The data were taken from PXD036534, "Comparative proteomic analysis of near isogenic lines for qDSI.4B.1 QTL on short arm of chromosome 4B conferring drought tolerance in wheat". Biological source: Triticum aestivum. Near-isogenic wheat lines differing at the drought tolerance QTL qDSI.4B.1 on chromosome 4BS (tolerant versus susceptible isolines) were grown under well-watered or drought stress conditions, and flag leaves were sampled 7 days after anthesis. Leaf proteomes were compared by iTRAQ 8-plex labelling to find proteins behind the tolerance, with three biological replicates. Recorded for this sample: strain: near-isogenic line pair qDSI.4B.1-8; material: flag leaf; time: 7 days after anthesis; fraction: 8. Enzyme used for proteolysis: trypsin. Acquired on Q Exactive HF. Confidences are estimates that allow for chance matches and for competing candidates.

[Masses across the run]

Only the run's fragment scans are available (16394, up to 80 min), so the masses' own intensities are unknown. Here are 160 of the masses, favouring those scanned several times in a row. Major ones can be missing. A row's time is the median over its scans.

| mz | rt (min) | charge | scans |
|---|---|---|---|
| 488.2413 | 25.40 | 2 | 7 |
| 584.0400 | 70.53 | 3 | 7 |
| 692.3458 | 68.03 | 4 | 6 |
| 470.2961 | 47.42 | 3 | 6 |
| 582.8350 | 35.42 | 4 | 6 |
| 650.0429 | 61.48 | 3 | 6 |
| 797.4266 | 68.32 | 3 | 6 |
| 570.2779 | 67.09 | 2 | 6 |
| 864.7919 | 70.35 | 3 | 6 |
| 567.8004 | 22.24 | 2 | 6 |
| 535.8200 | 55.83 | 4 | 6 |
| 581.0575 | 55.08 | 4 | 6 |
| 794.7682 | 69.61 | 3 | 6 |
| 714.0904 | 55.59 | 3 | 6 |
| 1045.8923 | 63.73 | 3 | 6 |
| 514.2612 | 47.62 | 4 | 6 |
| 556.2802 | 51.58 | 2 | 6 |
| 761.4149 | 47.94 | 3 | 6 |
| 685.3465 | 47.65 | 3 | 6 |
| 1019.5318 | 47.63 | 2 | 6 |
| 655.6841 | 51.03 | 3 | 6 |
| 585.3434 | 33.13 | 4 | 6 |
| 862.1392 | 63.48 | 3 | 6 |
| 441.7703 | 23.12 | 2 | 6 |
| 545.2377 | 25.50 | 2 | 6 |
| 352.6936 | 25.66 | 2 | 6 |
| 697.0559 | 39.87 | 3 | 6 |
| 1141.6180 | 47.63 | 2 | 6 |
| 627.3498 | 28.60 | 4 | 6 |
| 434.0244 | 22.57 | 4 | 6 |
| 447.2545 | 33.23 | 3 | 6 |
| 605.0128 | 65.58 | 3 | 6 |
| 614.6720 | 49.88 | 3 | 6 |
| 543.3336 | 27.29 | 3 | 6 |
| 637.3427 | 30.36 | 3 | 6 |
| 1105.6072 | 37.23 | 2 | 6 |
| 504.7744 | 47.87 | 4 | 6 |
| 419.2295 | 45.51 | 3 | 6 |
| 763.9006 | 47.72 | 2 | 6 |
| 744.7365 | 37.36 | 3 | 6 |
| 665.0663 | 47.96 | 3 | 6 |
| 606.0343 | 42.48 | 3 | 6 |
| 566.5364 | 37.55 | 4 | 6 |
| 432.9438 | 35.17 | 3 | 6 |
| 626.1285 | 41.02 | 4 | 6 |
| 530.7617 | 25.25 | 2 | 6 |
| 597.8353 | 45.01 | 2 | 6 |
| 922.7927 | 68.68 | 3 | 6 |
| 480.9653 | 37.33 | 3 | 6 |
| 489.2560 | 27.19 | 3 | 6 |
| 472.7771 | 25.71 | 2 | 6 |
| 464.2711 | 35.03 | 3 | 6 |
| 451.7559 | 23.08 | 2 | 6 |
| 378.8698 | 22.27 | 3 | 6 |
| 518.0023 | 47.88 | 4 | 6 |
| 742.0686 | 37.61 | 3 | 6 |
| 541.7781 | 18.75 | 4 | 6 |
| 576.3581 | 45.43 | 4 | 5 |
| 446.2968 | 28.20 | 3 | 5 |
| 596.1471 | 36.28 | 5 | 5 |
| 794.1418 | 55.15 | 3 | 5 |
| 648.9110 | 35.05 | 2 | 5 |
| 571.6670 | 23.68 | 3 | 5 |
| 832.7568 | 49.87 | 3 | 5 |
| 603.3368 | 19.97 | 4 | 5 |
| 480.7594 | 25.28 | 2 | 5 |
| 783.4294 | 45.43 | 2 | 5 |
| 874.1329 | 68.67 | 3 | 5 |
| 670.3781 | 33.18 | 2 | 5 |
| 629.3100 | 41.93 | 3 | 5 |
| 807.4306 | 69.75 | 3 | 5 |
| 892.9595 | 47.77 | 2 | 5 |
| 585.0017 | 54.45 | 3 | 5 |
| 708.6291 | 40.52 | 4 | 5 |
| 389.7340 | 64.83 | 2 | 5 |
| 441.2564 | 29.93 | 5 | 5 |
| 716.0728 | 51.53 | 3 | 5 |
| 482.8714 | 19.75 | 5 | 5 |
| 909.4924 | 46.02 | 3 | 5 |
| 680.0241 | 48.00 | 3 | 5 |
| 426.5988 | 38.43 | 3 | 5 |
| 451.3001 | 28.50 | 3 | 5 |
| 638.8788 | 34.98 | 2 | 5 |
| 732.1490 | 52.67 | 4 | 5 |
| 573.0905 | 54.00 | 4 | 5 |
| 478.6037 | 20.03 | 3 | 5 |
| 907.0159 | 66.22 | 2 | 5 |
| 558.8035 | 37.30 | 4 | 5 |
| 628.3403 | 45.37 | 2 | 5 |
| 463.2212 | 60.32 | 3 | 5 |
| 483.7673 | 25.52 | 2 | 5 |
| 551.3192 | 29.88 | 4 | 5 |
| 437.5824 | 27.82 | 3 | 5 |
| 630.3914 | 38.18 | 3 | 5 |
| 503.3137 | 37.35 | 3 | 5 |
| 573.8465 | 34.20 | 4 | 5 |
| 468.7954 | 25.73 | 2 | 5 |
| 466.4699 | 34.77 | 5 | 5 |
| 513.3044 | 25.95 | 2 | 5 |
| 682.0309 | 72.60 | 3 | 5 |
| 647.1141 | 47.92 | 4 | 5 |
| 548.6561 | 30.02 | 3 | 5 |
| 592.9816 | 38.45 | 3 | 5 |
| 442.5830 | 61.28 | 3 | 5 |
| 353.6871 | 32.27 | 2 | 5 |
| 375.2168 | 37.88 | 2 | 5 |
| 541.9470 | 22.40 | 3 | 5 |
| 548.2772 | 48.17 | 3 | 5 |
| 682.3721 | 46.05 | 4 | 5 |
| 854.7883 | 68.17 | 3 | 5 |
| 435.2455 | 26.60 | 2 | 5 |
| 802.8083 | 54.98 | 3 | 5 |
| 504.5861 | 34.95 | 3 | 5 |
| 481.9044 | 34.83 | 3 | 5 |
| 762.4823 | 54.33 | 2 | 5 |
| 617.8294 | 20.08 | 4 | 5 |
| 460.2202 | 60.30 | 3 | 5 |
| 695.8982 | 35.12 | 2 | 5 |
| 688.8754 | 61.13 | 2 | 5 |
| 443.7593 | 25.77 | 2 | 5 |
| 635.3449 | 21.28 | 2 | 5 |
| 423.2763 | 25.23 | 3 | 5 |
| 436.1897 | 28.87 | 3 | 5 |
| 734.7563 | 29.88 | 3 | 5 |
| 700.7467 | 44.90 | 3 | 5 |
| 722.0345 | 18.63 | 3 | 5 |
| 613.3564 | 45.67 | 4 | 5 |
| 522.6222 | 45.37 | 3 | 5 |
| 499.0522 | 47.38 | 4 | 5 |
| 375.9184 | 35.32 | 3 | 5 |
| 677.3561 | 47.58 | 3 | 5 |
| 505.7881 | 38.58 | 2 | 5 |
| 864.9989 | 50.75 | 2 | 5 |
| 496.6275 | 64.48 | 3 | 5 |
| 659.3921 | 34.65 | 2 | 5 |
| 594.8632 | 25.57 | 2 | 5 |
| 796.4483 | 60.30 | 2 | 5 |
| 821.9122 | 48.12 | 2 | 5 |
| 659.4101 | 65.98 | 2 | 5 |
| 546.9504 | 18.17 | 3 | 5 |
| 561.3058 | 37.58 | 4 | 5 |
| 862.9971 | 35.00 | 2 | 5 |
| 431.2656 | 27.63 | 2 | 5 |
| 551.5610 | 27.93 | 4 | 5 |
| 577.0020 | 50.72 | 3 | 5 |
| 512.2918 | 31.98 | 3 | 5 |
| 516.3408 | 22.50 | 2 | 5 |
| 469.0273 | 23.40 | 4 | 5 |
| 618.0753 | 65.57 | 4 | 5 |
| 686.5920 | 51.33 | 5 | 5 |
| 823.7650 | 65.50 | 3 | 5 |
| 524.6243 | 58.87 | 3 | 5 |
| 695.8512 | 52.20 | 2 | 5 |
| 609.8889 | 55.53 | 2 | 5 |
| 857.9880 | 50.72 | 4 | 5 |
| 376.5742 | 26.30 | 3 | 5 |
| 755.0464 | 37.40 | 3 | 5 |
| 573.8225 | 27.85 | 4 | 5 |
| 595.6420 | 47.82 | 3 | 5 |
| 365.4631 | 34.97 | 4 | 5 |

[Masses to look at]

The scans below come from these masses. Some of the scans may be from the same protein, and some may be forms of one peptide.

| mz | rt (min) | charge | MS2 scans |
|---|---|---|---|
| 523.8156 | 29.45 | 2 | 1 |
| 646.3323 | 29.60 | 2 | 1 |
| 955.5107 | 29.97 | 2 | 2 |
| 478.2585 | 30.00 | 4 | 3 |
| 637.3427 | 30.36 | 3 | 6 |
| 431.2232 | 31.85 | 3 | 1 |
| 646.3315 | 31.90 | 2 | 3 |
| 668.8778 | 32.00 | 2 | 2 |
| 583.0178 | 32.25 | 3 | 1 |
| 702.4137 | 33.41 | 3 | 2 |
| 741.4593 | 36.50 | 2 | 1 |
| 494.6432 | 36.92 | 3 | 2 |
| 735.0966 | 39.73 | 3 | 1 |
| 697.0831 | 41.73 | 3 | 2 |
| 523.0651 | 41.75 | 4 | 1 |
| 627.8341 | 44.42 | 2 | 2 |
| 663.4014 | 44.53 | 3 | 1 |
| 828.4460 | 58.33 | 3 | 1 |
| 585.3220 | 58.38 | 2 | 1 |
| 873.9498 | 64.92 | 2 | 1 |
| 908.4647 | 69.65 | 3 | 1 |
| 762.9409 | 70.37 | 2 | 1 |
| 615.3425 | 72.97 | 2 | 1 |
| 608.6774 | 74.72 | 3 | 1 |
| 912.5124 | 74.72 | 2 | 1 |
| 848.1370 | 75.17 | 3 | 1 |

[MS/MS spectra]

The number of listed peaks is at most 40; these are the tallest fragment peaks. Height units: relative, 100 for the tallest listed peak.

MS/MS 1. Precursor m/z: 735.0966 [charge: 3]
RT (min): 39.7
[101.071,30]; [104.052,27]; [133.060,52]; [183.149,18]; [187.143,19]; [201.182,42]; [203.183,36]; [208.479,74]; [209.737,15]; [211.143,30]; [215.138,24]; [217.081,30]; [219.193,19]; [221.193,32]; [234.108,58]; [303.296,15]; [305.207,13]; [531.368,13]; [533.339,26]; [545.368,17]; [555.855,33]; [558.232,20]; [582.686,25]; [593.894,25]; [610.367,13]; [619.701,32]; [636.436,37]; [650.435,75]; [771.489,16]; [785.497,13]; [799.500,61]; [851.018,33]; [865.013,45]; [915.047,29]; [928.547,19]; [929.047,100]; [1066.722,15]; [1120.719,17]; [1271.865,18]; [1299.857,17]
Identified fragments: y1 +N = 133.060, y2 +T = 234.108, b4(2+) = 545.368, b5(2+) +P = 593.894, b6 +I = 1299.857, b6(2+) = 650.435, b10(2+) = 799.500, b11(2+) +M = 865.013, b12(2+) +Q = 929.047, y2-NH3 = 217.081, a6 = 1271.865, int. PI-CO = 183.149, int. LT-CO = 187.143, int. PI = 211.143, int. LT = 215.138, int. PGSGMQ = 558.232, imm Q = 101.071, imm M = 104.052
Assignment: (itraq8)-K(itraq8)RPVPIPGSGMQLTN (firm)

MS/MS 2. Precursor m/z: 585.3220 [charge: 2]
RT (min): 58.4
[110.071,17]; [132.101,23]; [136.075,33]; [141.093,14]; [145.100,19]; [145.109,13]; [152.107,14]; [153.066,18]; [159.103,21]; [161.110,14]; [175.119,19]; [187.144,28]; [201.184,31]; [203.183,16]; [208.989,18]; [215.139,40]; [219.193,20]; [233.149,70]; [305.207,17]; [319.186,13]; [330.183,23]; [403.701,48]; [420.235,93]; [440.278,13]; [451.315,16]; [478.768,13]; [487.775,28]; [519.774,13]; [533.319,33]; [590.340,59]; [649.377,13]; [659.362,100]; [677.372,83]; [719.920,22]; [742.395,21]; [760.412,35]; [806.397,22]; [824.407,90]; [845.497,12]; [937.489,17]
Identified fragments: y1 +L = 132.101, y2 +T = 233.149, b1 +(itraq8)-D = 420.235, b2 +L = 533.319, b3 +G = 590.340, b4 +S = 677.372, b5 +M(ox) = 824.407, b6 +L = 937.489, y2-H2O = 215.139, b4-H2O = 659.362, b5-CH4SO = 760.412, b5-H2O = 806.397, a4 = 649.377
Assignment: (itraq8)-DLGSM(ox)LTL (firm)

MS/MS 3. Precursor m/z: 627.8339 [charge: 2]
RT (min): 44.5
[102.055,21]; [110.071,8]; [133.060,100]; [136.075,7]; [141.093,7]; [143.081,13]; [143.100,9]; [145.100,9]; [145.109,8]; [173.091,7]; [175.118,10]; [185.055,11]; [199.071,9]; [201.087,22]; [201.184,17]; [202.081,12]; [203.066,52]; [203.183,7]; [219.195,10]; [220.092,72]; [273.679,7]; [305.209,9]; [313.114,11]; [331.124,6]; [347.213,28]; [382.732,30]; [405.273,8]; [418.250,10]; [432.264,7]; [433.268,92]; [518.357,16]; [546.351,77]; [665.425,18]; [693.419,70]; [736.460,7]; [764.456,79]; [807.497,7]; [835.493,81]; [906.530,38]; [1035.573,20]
Identified fragments: y1 +N = 133.060, y2 +S = 220.092, b1 +(itraq8)-Q = 433.268, b2 +L = 546.351, b3 +F = 693.419, b4 +A = 764.456, b5 +A = 835.493, b6 +A = 906.530, b7 +E = 1035.573, y2-H2O = 202.081, y2-NH3 = 203.066, y3-H2O = 331.124, a1 = 405.273, a2 = 518.357, a3 = 665.425, a4 = 736.460, a5 = 807.497, int. AA = 143.081, int. AE-CO = 173.091, int. AE = 201.087, imm E = 102.055, tag ion = 305.209
Assignment: (itraq8)-QLFAAAESN (firm)

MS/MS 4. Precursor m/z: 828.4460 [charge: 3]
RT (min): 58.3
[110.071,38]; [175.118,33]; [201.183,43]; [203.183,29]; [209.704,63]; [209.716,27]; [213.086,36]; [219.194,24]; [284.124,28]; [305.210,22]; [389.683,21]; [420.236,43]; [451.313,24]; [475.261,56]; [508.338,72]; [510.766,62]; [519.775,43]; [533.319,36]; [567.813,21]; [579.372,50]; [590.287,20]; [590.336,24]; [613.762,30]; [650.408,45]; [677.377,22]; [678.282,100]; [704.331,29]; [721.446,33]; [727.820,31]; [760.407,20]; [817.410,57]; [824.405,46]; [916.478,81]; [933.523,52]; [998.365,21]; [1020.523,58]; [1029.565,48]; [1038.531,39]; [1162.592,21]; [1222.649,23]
Compared with scan 2, the neutral mass is about 1313.69 Da heavier. The peaks in common include scan 2's b1, b2, b3, b4 and b5.
Identified fragments: y1 +K(itraq8) = 451.313, y2 +G = 508.338, y3 +A = 579.372, y4 +A = 650.408, y5 +A = 721.446, y7 +PD = 933.523, y9 +DN = 1162.592, b1 +(itraq8)-D = 420.236, b2 +L = 533.319, b3 +G = 590.336, b4 +S = 677.377, b5 +M(ox) = 824.405, b7 +LT = 1038.531, b9 +LA = 1222.649, b5-CH4SO = 760.407, b7-H2O = 1020.523, int. PD = 213.086, int. PDA = 284.124, tag ion = 305.210
Assignment: (itraq8)-DLGSM(ox)LTLAVDNPDAAAGK(itraq8) (firm)

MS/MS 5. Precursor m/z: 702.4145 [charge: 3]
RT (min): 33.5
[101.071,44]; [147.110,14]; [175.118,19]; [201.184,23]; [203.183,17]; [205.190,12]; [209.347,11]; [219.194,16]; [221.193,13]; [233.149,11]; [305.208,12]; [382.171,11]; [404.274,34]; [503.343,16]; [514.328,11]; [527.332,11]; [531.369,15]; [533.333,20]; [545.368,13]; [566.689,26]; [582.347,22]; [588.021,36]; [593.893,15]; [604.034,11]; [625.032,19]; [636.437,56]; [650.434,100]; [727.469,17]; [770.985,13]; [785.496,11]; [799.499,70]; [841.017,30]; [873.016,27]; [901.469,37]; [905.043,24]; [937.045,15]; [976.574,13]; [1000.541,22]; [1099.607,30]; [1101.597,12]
Against scan 1, this peptide measures about 98.05 Da lighter. Shared peaks include scan 1's b4(2+), b5(2+), b6(2+) and b10(2+).
Identified fragments: y2 +LT = 233.149, b4(2+) = 545.368, b5(2+) +P = 593.893, b6(2+) +I = 650.434, b8(2+) +PG = 727.469, b9(2+) +S = 770.985, b10(2+) +G = 799.499, b11(2+) +M(ox) = 873.016, b12(2+) +Q = 937.045, imm Q = 101.071, tag ion = 305.208
Assignment: (itraq8)-K(itraq8)RPVPIPGSGM(ox)QLT (firm)

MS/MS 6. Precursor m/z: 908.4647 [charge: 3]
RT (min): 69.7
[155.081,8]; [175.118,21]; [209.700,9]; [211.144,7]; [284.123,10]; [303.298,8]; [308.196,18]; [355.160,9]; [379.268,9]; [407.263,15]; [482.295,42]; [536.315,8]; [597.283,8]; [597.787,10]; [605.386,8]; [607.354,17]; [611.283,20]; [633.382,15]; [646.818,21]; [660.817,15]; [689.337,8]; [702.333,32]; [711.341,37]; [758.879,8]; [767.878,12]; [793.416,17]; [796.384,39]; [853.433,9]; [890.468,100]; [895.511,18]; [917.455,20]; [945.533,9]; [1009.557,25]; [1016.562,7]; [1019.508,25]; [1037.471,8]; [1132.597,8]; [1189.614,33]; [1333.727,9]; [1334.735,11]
Identified fragments: none made
Assignment: unassigned

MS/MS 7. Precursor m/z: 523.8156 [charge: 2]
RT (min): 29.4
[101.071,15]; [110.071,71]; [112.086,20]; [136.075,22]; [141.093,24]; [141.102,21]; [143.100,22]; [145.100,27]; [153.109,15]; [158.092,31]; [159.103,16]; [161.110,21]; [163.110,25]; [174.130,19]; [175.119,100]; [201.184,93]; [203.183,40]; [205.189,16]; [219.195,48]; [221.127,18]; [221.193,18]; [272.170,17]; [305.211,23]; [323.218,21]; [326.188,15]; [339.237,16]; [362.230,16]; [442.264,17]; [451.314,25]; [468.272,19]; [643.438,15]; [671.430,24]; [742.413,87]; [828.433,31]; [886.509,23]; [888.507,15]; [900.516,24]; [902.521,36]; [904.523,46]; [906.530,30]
Identified fragments: y1 +R = 175.119, b4 = 671.430, y1-NH3 = 158.092, imm R-NH3 = 112.086, tag ion = 305.211
Assignment: (itraq8)-AVPVGGSR (good)

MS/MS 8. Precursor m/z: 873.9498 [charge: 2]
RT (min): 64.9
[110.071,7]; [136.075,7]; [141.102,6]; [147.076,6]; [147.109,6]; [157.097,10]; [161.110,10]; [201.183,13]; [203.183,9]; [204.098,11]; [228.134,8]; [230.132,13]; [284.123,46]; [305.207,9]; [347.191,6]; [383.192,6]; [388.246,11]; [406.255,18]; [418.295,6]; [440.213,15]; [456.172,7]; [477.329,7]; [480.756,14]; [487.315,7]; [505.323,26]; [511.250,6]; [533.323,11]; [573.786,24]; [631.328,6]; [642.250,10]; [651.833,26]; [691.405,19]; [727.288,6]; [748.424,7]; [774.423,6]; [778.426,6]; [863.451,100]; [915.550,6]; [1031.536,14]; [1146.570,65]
Identified fragments: y2 +GA = 147.076, y3 +G = 204.098, b1 +(itraq8)-T = 406.255, b2 +V = 505.323, b3 +W = 691.405, b4 +G = 748.424, b5 +D = 863.451, b7 +PA = 1031.536, b8 +D = 1146.570, b2-H2O = 487.315, a2 = 477.329, int. VG = 157.097, int. VGA = 228.134, int. DPA = 284.123, int. PADV = 383.192, int. PADVG = 440.213, int. PADVGA = 511.250
Assignment: (itraq8)-TVWGDPADVGAAVGGA (firm)

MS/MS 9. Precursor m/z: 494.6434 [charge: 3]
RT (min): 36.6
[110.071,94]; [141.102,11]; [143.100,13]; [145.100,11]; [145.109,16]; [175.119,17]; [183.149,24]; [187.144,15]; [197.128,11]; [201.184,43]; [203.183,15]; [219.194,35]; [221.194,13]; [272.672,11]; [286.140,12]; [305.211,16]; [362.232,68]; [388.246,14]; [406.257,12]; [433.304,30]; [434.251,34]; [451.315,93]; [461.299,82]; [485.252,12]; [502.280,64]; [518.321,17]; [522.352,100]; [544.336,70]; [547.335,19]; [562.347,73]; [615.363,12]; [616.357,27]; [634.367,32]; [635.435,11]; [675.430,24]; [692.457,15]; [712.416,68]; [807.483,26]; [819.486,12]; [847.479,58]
Identified fragments: y1 +K(itraq8) = 451.315, y2 +A = 522.352, y3 +L = 635.435, y4 +G = 692.457, y5 +N(deam) = 807.483, b1 +(itraq8)-G = 362.232, b2 +V = 461.299, b3 +T = 562.347, b4 +L = 675.430, b6 +N(deam)G = 847.479, b3-H2O = 544.336, a2 = 433.304, a6 = 819.486, int. LN(deam)G = 286.140, tag ion = 305.211
Assignment: (itraq8)-GVTLN(deam)GLAK(itraq8) (firm)

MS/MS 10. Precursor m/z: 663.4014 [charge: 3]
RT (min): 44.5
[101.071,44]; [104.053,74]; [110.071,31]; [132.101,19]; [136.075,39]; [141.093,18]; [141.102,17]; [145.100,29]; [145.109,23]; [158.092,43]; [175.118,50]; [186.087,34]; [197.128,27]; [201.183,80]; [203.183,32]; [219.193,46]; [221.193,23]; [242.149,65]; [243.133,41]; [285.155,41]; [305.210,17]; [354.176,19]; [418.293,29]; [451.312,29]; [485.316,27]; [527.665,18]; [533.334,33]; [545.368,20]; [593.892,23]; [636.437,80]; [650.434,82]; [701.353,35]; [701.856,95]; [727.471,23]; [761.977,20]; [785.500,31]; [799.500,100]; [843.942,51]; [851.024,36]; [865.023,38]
Against scan 1, this peptide measures about 215.09 Da lighter. The peaks in common include scan 1's b4(2+), b5(2+), b6(2+), b10(2+) and b11(2+).
Identified fragments: y1 +L = 132.101, b4(2+) = 545.368, b5(2+) +P = 593.892, b6(2+) +I = 650.434, b8(2+) +PG = 727.471, b10(2+) +SG = 799.500, b11(2+) +M = 865.023, y2-H2O = 242.149, y2-NH3 = 243.133, b9-H2O(2+) = 761.977, imm Q = 101.071, imm M = 104.053, tag ion = 305.210
Assignment: (itraq8)-K(itraq8)RPVPIPGSGMQL (firm)

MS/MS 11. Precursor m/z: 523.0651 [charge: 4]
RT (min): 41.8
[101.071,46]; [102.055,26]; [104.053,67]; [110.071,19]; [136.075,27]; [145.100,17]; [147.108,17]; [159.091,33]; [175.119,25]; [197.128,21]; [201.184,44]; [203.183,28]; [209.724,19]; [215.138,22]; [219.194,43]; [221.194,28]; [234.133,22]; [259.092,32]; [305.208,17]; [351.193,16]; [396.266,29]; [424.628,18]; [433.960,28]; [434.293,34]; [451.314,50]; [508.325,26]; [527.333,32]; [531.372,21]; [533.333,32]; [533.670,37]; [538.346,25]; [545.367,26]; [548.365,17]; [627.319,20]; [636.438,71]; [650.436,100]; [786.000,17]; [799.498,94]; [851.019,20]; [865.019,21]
Identified fragments: b4(2+) = 545.367, b5(3+) +P = 396.266, b6(2+) +I = 650.436, b6(3+) = 433.960, b10(2+) = 799.498, b10(3+) = 533.333, b11(2+) +M = 865.019, y1-H2O = 102.055, y2-H2O = 215.138, imm Q = 101.071, imm M = 104.053, b6(3+) 13C = 434.293, b10(3+) 13C = 533.670
Assignment: (itraq8)-K(itraq8)RPVPIPGSGMQLT (tentative)

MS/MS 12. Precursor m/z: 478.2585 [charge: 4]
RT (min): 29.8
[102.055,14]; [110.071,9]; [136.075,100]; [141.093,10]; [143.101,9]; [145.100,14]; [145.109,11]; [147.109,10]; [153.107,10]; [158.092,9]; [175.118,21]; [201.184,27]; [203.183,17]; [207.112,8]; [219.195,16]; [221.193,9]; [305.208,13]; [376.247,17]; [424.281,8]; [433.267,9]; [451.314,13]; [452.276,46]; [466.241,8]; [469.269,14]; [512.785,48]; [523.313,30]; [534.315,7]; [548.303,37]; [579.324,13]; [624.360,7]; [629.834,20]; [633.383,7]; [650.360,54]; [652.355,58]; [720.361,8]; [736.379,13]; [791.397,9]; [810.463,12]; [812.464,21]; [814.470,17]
Identified fragments: y1 +K(itraq8) = 451.314, y6(2+) = 469.269, y7(2+) +S = 512.785, y8(2+) +A = 548.303, y9(2+) +Y = 629.834, b1 +(itraq8)-F = 452.276, b2 +A = 523.313, b3 +E = 652.355, a1 = 424.281, a3 = 624.360, imm E = 102.055, imm Y = 136.075, tag ion = 305.208
Assignment: (itraq8)-FAEYASSGRGEK(itraq8) (firm)

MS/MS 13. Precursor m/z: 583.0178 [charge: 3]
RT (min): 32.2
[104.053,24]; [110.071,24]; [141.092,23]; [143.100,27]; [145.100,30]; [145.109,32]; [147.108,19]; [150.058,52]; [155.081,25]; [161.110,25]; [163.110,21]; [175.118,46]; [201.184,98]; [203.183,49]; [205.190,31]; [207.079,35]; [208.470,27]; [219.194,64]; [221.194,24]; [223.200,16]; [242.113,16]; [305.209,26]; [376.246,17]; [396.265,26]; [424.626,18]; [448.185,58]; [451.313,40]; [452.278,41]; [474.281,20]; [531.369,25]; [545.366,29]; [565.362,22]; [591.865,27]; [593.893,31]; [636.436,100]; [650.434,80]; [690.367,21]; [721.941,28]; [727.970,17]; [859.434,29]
Compared with scan 10, this peptide measures about 241.15 Da lighter. Shared peaks include that scan's b4(2+), b5(2+) and b6(2+).
Identified fragments: y1 +M = 150.058, y2 +G = 207.079, y5 +PGS = 448.185, b4(2+) = 545.366, b5(2+) +P = 593.893, b6(2+) +I = 650.434, int. PGS = 242.113, imm M = 104.053, tag ion = 305.209
Assignment: (itraq8)-K(itraq8)RPVPIPGSGM (firm)

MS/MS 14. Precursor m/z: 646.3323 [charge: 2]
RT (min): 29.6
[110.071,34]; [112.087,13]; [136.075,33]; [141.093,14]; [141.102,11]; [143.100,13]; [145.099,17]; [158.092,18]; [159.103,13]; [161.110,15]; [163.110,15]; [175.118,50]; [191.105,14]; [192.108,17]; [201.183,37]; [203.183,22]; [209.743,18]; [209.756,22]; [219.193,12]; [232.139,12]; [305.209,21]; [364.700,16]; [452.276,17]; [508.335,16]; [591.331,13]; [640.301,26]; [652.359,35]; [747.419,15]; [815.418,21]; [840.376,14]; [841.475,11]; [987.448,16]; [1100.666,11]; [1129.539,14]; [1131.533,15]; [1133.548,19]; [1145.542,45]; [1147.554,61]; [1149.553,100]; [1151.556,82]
Identified fragments: y1 +R = 175.118, y2 +G = 232.139, y6 = 640.301, y8 +AE = 840.376, b1 +(itraq8)-F = 452.276, b3 +AE = 652.359, b4 +Y = 815.418, y1-NH3 = 158.092, imm R-NH3 = 112.087, imm Y = 136.075, tag ion = 305.209
Assignment: (itraq8)-FAEYASSGR (firm)

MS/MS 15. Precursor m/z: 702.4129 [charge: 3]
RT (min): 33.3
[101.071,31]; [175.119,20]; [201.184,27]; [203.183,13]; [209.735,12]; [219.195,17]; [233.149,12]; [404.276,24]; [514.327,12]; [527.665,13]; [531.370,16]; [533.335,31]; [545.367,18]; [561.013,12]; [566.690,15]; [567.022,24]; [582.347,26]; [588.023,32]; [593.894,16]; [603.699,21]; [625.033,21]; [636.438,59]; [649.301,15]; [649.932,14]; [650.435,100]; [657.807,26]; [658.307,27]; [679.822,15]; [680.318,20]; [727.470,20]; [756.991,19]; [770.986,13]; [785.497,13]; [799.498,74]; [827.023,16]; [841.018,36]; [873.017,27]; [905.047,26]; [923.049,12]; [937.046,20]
Same precursor as scan 5 and at about the same time. Shared peaks include that scan's b5(2+), b6(2+), b8(2+), b9(2+), b10(2+), b11(2+), b12(2+) and y2.
Identified fragments: y2 +LT = 233.149, b4(2+) = 545.367, b5(2+) +P = 593.894, b6(2+) +I = 650.435, b8(2+) +PG = 727.470, b9(2+) +S = 770.986, b10(2+) +G = 799.498, b11(2+) +M(ox) = 873.017, b12(2+) +Q = 937.046, imm Q = 101.071
Assignment: (itraq8)-K(itraq8)RPVPIPGSGM(ox)QLT (firm)

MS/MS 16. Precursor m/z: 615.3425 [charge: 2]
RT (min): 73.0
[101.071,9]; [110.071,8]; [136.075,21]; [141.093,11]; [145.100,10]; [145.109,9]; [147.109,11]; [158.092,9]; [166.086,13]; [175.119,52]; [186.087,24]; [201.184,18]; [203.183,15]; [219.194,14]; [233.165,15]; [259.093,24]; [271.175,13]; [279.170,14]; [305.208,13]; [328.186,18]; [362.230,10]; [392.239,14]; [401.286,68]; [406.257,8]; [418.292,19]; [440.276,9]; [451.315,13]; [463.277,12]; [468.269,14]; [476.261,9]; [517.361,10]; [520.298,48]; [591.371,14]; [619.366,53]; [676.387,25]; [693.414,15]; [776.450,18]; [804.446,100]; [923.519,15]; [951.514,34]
Identified fragments: y1 +F = 166.086, y2 +L = 279.170, b1 +(itraq8)-S = 392.239, b2 +A = 463.277, b3 +G = 520.298, b4 +V = 619.366, b5 +G = 676.387, b6 +Q = 804.446, b7 +F = 951.514, a4 = 591.371, a6 = 776.450, a7 = 923.519, imm Q = 101.071, tag ion = 305.208
Assignment: (itraq8)-SAGVGQFLF (firm)

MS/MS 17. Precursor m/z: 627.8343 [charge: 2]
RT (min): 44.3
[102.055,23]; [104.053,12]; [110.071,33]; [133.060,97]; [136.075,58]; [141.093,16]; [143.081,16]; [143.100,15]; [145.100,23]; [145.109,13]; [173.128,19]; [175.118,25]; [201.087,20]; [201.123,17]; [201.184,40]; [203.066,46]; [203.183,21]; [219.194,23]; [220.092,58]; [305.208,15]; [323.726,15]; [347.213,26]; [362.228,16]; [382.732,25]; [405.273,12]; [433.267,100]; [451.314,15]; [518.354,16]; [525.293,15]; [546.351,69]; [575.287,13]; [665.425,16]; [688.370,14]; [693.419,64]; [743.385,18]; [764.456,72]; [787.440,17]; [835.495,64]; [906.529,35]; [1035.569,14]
Same precursor as scan 3 and at about the same time. Recurring here: scan 3's b2, b3, b4, b5, b6, b7, y1 and y2.
Identified fragments: y1 +N = 133.060, y2 +S = 220.092, b1 +(itraq8)-Q = 433.267, b2 +L = 546.351, b3 +F = 693.419, b4 +A = 764.456, b5 +A = 835.495, b6 +A = 906.529, b7 +E = 1035.569, y2-NH3 = 203.066, a1 = 405.273, a2 = 518.354, a3 = 665.425, int. AA = 143.081, int. AE = 201.087, imm E = 102.055
Assignment: (itraq8)-QLFAAAESN (firm)

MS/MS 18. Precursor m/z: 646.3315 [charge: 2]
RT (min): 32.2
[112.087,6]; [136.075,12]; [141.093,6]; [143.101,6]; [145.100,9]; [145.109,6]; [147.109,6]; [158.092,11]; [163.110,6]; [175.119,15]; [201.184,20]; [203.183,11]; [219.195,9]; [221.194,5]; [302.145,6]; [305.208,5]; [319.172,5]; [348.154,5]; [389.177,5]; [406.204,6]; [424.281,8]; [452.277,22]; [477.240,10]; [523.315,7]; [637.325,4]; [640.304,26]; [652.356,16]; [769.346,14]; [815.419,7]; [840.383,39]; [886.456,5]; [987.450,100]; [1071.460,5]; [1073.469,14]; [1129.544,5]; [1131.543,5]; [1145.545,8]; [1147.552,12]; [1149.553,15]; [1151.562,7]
The same precursor as scan 14, but 3 min later. Recurring here: scan 14's b1, b3, b4, y1, y6 and y8.
Identified fragments: y1 +R = 175.119, y3 +SG = 319.172, y4 +S = 406.204, y5 +A = 477.240, y6 +Y = 640.304, y7 +E = 769.346, y8 +A = 840.383, b1 +(itraq8)-F = 452.277, b2 +A = 523.315, b3 +E = 652.356, b4 +Y = 815.419, b5 +A = 886.456, y1-NH3 = 158.092, y3-NH3 = 302.145, y4-NH3 = 389.177, a1 = 424.281, p-H2O(2+) = 637.325, imm R-NH3 = 112.087, imm Y = 136.075
Assignment: (itraq8)-FAEYASSGR (firm)

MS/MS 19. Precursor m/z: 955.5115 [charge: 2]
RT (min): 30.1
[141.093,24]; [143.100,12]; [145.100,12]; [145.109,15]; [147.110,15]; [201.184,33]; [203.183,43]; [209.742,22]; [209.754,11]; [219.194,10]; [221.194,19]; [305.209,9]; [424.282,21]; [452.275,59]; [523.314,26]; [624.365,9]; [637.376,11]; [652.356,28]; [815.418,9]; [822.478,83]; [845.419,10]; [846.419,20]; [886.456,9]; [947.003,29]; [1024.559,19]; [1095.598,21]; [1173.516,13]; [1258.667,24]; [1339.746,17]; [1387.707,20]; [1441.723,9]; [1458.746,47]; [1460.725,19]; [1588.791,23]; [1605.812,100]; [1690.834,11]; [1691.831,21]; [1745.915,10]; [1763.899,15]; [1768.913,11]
The same neutral mass as scan 12, in a different charge state and at about the same time. Recurring here: that scan's b1, b2 and b3.
Identified fragments: y3 +GEK(itraq8) = 637.376, y7 = 1024.559, y8 +A = 1095.598, y9 +Y = 1258.667, y10 +E = 1387.707, y11 +A = 1458.746, b1 +(itraq8)-F = 452.275, b2 +A = 523.314, b3 +E = 652.356, b4 +Y = 815.418, b5 +A = 886.456, y11-NH3 = 1441.723, a1 = 424.282, a3 = 624.365, p-NH3(2+) = 947.003, tag ion = 305.209
Assignment: (itraq8)-FAEYASSGRGEK(itraq8) (firm)

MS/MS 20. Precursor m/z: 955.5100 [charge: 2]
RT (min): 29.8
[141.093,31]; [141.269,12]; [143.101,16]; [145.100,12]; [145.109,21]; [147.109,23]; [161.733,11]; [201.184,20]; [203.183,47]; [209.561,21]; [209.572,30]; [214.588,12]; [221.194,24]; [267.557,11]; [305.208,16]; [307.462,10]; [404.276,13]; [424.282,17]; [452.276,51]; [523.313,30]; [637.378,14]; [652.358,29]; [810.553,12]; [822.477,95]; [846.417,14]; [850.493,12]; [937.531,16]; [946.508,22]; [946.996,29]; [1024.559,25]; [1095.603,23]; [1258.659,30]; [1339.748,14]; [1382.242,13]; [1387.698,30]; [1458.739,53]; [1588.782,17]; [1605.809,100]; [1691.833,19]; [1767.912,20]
The same neutral mass as scan 12, at another charge and at about the same time. Recurring here: that scan's b1, b2 and b3.
Identified fragments: y3 +GEK(itraq8) = 637.378, y5 +GR = 850.493, y6 +S = 937.531, y7 +S = 1024.559, y8 +A = 1095.603, y9 +Y = 1258.659, y10 +E = 1387.698, y11 +A = 1458.739, b1 +(itraq8)-F = 452.276, b2 +A = 523.313, b3 +E = 652.358, a1 = 424.282, p-H2O(2+) = 946.508, p-NH3(2+) = 946.996, tag ion = 305.208
Assignment: (itraq8)-FAEYASSGRGEK(itraq8) (firm)

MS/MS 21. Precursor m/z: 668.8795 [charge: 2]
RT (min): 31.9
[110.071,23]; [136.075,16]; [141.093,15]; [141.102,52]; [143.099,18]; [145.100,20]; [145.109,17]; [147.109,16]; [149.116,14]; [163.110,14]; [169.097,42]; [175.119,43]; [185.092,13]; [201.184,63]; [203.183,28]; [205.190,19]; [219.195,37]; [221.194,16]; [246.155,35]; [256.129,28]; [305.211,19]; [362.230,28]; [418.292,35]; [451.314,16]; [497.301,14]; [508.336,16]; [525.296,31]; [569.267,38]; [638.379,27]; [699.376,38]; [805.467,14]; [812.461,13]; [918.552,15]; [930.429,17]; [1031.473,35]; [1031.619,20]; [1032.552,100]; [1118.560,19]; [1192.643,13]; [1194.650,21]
Identified fragments: y1 +R = 175.119, y2 +A = 246.155, y6 = 699.376, y7 +L = 812.461, b1 +(itraq8)-G = 362.230, b2 +Y = 525.296, b3 +L = 638.379, a2 = 497.301, imm Y = 136.075, tag ion = 305.211
Assignment: (itraq8)-GYLPVQEAR (firm)

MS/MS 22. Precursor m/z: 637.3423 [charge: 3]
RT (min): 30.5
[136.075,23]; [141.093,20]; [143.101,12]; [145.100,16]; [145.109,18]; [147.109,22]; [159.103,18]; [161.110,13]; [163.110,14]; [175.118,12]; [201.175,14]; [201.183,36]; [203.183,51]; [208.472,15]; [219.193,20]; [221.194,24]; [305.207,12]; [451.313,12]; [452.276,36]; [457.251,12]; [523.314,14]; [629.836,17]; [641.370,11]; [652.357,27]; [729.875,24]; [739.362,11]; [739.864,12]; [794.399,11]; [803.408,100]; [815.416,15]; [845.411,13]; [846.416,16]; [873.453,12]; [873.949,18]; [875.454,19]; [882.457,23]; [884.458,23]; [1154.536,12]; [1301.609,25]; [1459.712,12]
Same neutral mass as scan 12, in a different charge state. Recurring here: that scan's b1, b2, b3, y1 and y9(2+).
Identified fragments: y1 +K(itraq8) = 451.313, y9(2+) = 629.836, y11(2+) +AE = 729.875, b1 +(itraq8)-F = 452.276, b2 +A = 523.314, b3 +E = 652.357, b4 +Y = 815.416, b11 = 1459.712, imm Y = 136.075
Assignment: (itraq8)-FAEYASSGRGEK(itraq8) (good)

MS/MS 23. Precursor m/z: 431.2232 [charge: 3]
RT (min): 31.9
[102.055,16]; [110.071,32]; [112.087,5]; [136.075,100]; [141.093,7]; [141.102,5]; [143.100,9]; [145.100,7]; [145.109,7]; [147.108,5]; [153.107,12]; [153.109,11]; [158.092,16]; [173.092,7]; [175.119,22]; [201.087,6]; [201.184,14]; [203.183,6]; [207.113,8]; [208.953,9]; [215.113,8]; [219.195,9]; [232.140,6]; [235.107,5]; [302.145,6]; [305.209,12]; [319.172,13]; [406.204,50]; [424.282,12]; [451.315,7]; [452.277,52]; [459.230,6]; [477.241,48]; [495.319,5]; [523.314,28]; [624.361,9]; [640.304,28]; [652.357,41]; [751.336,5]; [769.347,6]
Same neutral mass as scan 18, at another charge and at about the same time. Shared peaks include scan 18's b2, b3, y1, y3, y4, y5, y6 and y7.
Identified fragments: y1 +R = 175.119, y2 +G = 232.140, y3 +S = 319.172, y4 +S = 406.204, y5 +A = 477.241, y6 +Y = 640.304, y7 +E = 769.347, b1 +(itraq8)-F = 452.277, b2 +A = 523.314, b3 +E = 652.357, y1-NH3 = 158.092, y2-NH3 = 215.113, y3-NH3 = 302.145, y5-H2O = 459.230, y7-H2O = 751.336, a1 = 424.282, a2 = 495.319, a3 = 624.361, int. AE-CO = 173.092, int. AE = 201.087, int. YA-CO = 207.113, int. YA = 235.107, imm E = 102.055, imm R-NH3 = 112.087, imm Y = 136.075, tag ion = 305.209
Assignment: (itraq8)-FAEYASSGR (firm)

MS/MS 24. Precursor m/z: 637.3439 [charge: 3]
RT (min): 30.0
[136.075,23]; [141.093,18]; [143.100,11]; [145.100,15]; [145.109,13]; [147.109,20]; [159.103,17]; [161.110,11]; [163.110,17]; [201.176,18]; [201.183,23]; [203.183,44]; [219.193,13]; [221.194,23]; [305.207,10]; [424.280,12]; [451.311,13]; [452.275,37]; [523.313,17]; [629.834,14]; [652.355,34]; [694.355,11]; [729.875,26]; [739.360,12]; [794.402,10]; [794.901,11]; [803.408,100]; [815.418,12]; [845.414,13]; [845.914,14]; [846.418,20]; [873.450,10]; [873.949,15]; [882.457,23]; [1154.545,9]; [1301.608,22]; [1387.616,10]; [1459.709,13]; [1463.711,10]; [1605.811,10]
The same neutral mass as scan 19, in a different charge state and at about the same time. Shared peaks include that scan's b1, b2, b3 and b4.
Identified fragments: y1 +K(itraq8) = 451.311, y9(2+) = 629.834, y10(2+) +E = 694.355, y11(2+) +A = 729.875, b1 +(itraq8)-F = 452.275, b2 +A = 523.313, b3 +E = 652.355, b4 +Y = 815.418, b11 = 1459.709, a1 = 424.280, imm Y = 136.075
Assignment: (itraq8)-FAEYASSGRGEK(itraq8) (good)

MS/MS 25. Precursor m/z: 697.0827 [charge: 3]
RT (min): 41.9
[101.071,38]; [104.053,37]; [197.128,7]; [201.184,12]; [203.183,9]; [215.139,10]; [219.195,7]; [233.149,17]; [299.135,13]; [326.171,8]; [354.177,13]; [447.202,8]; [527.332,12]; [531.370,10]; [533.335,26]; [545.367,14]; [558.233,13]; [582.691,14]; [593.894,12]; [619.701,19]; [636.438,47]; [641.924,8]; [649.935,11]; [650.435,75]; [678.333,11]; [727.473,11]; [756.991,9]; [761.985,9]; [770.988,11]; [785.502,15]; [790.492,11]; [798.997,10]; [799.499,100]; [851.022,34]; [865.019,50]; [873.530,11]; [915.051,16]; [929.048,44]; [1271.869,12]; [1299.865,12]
Relative to scan 15, this peptide measures about 15.99 Da lighter. Shared peaks include scan 15's b4(2+), b5(2+), b6(2+), b8(2+), b9(2+), b10(2+) and y2. Shifted by that mass, divided by the ion's charge: that scan's b11(2+) to 865.019, b12(2+) to 929.048.
Identified fragments: y2 +LT = 233.149, b4(2+) = 545.367, b5(2+) +P = 593.894, b6 +I = 1299.865, b6(2+) = 650.435, b8(2+) +PG = 727.473, b9(2+) +S = 770.988, b10(2+) +G = 799.499, b11(2+) +M = 865.019, b12(2+) +Q = 929.048, y2-H2O = 215.139, b6-NH3(2+) = 641.924, b9-H2O(2+) = 761.985, b10-H2O(2+) = 790.492, a6 = 1271.869, int. PV = 197.128, int. PGSG = 299.135, int. PGSGMQ = 558.233, imm Q = 101.071, imm M = 104.053
Assignment: (itraq8)-K(itraq8)RPVPIPGSGMQLT (firm)

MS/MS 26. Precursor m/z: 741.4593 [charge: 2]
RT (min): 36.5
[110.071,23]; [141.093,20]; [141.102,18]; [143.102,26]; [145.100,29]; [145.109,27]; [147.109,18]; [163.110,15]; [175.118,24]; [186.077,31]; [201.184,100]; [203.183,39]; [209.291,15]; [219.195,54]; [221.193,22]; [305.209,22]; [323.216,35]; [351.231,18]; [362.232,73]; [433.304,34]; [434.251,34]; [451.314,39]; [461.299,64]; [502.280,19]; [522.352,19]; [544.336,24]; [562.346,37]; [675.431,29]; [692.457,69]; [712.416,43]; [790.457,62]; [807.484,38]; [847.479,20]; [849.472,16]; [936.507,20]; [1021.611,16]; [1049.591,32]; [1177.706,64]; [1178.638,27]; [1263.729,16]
Same neutral mass as scan 9, at another charge and at about the same time. Shared peaks include that scan's b2, b3, b4, b6, y1, y2, y4 and y5.
Identified fragments: y1 +K(itraq8) = 451.314, y2 +A = 522.352, y4 +GL = 692.457, y5 +N(deam) = 807.484, y7 +TL = 1021.611, b1 +(itraq8)-G = 362.232, b2 +V = 461.299, b3 +T = 562.346, b4 +L = 675.431, b5 +N(deam) = 790.457, b6 +G = 847.479, b3-H2O = 544.336, a2 = 433.304, tag ion = 305.209
Assignment: (itraq8)-GVTLN(deam)GLAK(itraq8) (firm)

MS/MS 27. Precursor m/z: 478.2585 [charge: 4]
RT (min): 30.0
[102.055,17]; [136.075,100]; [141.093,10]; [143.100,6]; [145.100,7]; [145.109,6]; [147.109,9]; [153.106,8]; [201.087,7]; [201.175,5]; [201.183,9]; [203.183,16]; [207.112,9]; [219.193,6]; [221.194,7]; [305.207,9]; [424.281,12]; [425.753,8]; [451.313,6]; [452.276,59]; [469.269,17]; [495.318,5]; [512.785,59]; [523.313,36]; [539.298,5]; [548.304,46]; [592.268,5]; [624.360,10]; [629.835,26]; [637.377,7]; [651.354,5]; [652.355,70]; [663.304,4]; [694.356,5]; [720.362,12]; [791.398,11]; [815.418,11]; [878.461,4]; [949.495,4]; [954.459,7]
Same precursor as scan 12 and at about the same time. The peaks in common include scan 12's b1, b2, b3, y1, y6(2+), y7(2+), y8(2+) and y9(2+).
Identified fragments: y1 +K(itraq8) = 451.313, y3 +GE = 637.377, y5(2+) +GR = 425.753, y6(2+) +S = 469.269, y7(2+) +S = 512.785, y8(2+) +A = 548.304, y9(2+) +Y = 629.835, y10(2+) +E = 694.356, b1 +(itraq8)-F = 452.276, b2 +A = 523.313, b3 +E = 652.355, b4 +Y = 815.418, y8-H2O(2+) = 539.298, a1 = 424.281, a2 = 495.318, a3 = 624.360, int. AE = 201.087, imm E = 102.055, imm Y = 136.075
Assignment: (itraq8)-FAEYASSGRGEK(itraq8) (firm)

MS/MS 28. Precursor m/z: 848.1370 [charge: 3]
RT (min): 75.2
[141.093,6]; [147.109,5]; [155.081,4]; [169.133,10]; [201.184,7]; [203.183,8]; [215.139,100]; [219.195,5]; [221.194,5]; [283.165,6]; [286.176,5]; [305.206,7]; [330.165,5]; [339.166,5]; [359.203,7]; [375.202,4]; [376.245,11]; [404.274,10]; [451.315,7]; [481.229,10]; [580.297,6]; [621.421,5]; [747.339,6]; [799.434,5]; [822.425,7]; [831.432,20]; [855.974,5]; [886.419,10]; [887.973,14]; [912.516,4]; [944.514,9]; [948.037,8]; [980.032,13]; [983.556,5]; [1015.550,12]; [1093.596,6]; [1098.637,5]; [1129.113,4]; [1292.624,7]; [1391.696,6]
Identified fragments: y2 +PV = 215.139, y3 +A = 286.176, b1 +(itraq8)-A = 376.245, b5 = 886.419, b9(2+) = 831.432, b10(2+) +I = 887.973, b11(2+) +L = 944.514, b12(2+) +A = 980.032, b13(2+) +A = 1015.550, b15(2+) +VG = 1093.596, b16(2+) +A = 1129.113, b9-H2O(2+) = 822.425
Assignment: (itraq8)-AM(ox)TFDLDDK(itraq8)ILAAVGAAPV (firm)

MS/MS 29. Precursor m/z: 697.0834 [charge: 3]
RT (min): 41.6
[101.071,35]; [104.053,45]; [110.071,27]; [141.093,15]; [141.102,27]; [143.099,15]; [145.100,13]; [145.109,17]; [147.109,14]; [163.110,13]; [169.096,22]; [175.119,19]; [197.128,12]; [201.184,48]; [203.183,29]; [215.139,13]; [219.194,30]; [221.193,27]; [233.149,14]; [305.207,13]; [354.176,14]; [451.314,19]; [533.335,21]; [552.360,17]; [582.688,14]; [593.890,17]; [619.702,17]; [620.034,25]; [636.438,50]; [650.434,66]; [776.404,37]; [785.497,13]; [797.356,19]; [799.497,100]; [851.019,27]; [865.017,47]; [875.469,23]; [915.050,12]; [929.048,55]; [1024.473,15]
Same precursor as scan 25 and at about the same time. The peaks in common include scan 25's b5(2+), b6(2+), b10(2+), b11(2+), b12(2+) and y2.
Identified fragments: y2 +LT = 233.149, b5(2+) = 593.890, b6(2+) +I = 650.434, b10(2+) = 799.497, b11(2+) +M = 865.017, b12(2+) +Q = 929.048, y2-H2O = 215.139, imm Q = 101.071, imm M = 104.053
Assignment: (itraq8)-K(itraq8)RPVPIPGSGMQLT (fair)

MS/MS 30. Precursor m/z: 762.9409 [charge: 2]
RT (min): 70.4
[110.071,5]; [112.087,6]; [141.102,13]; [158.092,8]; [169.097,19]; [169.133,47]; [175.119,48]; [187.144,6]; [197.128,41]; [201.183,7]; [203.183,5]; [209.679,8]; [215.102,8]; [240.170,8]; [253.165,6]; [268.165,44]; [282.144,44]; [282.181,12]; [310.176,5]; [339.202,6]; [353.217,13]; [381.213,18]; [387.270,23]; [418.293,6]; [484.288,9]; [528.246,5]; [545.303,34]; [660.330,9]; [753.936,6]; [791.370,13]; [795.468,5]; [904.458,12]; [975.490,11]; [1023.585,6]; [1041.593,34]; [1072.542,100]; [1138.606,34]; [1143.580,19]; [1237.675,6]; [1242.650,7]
Identified fragments: y1 +R = 175.119, y3 +VL = 387.270, y9 = 1041.593, b2 +(ac)-AT = 215.102, b4 +LR = 484.288, b7 +PLT = 795.468, b9 +VE = 1023.585, b10 +D = 1138.606, b11 +V = 1237.675, y1-NH3 = 158.092, b3-H2O = 310.176, b6-NH3(2+) = 339.202, p-H2O(2+) = 753.936, imm R-NH3 = 112.087
Assignment: (ac)-ATLRPLTVEDVLR (firm)

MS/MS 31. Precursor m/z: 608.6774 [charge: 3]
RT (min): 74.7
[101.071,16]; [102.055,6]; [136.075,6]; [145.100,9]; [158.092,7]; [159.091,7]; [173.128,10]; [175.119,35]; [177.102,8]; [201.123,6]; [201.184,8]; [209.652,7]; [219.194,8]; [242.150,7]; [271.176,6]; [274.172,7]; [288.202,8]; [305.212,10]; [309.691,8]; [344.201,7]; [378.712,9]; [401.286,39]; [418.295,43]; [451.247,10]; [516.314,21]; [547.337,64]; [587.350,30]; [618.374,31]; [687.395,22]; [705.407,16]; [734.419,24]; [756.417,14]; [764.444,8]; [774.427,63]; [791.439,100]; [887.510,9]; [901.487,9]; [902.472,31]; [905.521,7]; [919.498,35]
Identified fragments: y1 +R = 175.119, y2 +L = 288.202, y3 +L = 401.286, y4 +D = 516.314, y5 +A = 587.350, y6 +F = 734.419, y7 +G = 791.439, y8 +Q = 919.498, b1 +(itraq8)-L = 418.295, b2 +E = 547.337, b3 +A = 618.374, b4 +S = 705.407, b6 +SL = 905.521, y1-NH3 = 158.092, y2-NH3 = 271.176, y8-H2O = 901.487, y8-NH3 = 902.472, y8-H2O(2+) = 451.247, b4-H2O = 687.395, b5-H2O = 774.427, b6-H2O = 887.510, int. SL-CO = 173.128, int. SL = 201.123, int. LQ = 242.150, imm Q = 101.071, imm E = 102.055, tag ion = 305.212
Assignment: (itraq8)-LEASSLQGFADLLR (firm)

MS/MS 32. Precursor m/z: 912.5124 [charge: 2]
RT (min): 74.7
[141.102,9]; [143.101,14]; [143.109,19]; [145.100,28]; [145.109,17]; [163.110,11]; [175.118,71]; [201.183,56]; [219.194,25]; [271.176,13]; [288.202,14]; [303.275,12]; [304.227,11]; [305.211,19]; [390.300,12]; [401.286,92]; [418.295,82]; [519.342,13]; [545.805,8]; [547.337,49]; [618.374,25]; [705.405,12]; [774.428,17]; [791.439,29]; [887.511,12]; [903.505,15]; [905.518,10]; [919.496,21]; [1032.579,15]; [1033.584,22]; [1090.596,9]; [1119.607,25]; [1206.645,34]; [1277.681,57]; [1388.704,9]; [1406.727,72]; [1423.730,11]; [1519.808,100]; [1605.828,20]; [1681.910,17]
The same neutral mass as scan 31, at another charge and at about the same time. Shared peaks include scan 31's b3, b4, b6, y1, y2, y3, y7 and y8.
Identified fragments: y1 +R = 175.118, y2 +L = 288.202, y3 +L = 401.286, y7 = 791.439, y8 +Q = 919.496, y9 +L = 1032.579, y10 +S = 1119.607, y11 +S = 1206.645, y12 +A = 1277.681, y13 +E = 1406.727, b1 +(itraq8)-L = 418.295, b2 +E = 547.337, b3 +A = 618.374, b4 +S = 705.405, b6 +SL = 905.518, b7 +Q = 1033.584, b8 +G = 1090.596, b11 +FAD = 1423.730, y2-NH3 = 271.176, y13-H2O = 1388.704, b5-H2O = 774.428, b6-H2O = 887.511, a1 = 390.300, a2 = 519.342, p-H2O(2+) = 903.505, tag ion = 305.211
Assignment: (itraq8)-LEASSLQGFADLLR (firm)

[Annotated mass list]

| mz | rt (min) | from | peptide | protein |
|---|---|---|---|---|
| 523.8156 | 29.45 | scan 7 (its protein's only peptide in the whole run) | (itraq8)-AVPVGGSR | Protein kinase G11A (A0A9R1E212) (rests on one peptide) |
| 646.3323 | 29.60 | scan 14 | (itraq8)-FAEYASSGR | NAD-dependent epimerase/dehydratase domain-containing protein (A0A9R1IFC3) |
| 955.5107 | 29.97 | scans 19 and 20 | (itraq8)-FAEYASSGRGEK(itraq8) | NAD-dependent epimerase/dehydratase domain-containing protein (A0A9R1IFC3) |
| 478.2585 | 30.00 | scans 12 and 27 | (itraq8)-FAEYASSGRGEK(itraq8) | NAD-dependent epimerase/dehydratase domain-containing protein (A0A9R1IFC3) |
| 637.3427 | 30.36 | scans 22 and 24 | (itraq8)-FAEYASSGRGEK(itraq8) | NAD-dependent epimerase/dehydratase domain-containing protein (A0A9R1IFC3) |
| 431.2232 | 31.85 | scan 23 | (itraq8)-FAEYASSGR | NAD-dependent epimerase/dehydratase domain-containing protein (A0A9R1IFC3) |
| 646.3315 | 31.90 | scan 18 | (itraq8)-FAEYASSGR | NAD-dependent epimerase/dehydratase domain-containing protein (A0A9R1IFC3) |
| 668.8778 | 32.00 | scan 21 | (itraq8)-GYLPVQEAR | Glycosyltransferase (A0A9R1ITU9) |
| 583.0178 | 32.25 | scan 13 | (itraq8)-K(itraq8)RPVPIPGSGM | NAD-dependent epimerase/dehydratase domain-containing protein (A0A9R1IFC3) |
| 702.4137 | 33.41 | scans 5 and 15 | (itraq8)-K(itraq8)RPVPIPGSGM(ox)QLT | NAD-dependent epimerase/dehydratase domain-containing protein (A0A9R1IFC3) |
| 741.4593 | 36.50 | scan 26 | (itraq8)-GVTLN(deam)GLAK(itraq8) | NAD-dependent epimerase/dehydratase domain-containing protein (A0A9R1IFC3) |
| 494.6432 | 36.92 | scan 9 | (itraq8)-GVTLN(deam)GLAK(itraq8) | NAD-dependent epimerase/dehydratase domain-containing protein (A0A9R1IFC3) |
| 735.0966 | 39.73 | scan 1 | (itraq8)-K(itraq8)RPVPIPGSGMQLTN | NAD-dependent epimerase/dehydratase domain-containing protein (A0A9R1IFC3) |
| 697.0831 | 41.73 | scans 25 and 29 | (itraq8)-K(itraq8)RPVPIPGSGMQLT | NAD-dependent epimerase/dehydratase domain-containing protein (A0A9R1IFC3) |
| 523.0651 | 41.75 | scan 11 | (itraq8)-K(itraq8)RPVPIPGSGMQLT (only a guess) | NAD-dependent epimerase/dehydratase domain-containing protein (A0A9R1IFC3), if the peptide is right |
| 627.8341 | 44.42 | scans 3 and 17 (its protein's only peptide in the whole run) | (itraq8)-QLFAAAESN | NAD(P)-binding domain-containing protein (A0A9R1IFK8) (rests on one peptide) |
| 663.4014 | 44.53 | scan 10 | (itraq8)-K(itraq8)RPVPIPGSGMQL | NAD-dependent epimerase/dehydratase domain-containing protein (A0A9R1IFC3) |
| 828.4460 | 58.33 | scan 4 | (itraq8)-DLGSM(ox)LTLAVDNPDAAAGK(itraq8) | NAD-dependent epimerase/dehydratase domain-containing protein (A0A9R1IFC3) |
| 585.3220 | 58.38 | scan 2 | (itraq8)-DLGSM(ox)LTL | NAD-dependent epimerase/dehydratase domain-containing protein (A0A9R1IFC3) |
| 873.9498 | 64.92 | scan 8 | (itraq8)-TVWGDPADVGAAVGGA | NAD-dependent epimerase/dehydratase domain-containing protein (A0A9R1IFC3) |
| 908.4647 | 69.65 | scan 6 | no label | - |
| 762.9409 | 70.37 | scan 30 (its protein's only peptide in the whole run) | (ac)-ATLRPLTVEDVLR | Uncharacterized protein (A0A3B6IS20) (rests on one peptide) |
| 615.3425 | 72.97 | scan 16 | (itraq8)-SAGVGQFLF | NAD-dependent epimerase/dehydratase domain-containing protein (A0A9R1IFC3) |
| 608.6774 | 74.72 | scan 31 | (itraq8)-LEASSLQGFADLLR | Glycosyltransferase (A0A9R1ITU9) |
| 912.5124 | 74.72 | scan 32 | (itraq8)-LEASSLQGFADLLR | Glycosyltransferase (A0A9R1ITU9) |
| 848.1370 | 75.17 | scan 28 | (itraq8)-AM(ox)TFDLDDK(itraq8)ILAAVGAAPV | NAD-dependent epimerase/dehydratase domain-containing protein (A0A9R1IFC3) |

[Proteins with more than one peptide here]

- Scans 1, 2, 4, 5, 8, 9, 10, 12, 13, 14, 15, 16, 18, 19, 20, 22, 23, 24, 25, 26, 27 and 28: 12 peptides of NAD-dependent epimerase/dehydratase domain-containing protein (CFC21_086081, A0A9R1IFC3). These scans cover residues 130-145, 170-178, 247-261, 267-285, 294-302 and 364-394 of its 398 residues. Scans 11 and 29 may belong here too.
- Scans 21, 31 and 32: 2 peptides of Glycosyltransferase (CFC21_009592, A0A9R1ITU9). These scans cover residues 151-159 and 178-191 of its 451 residues.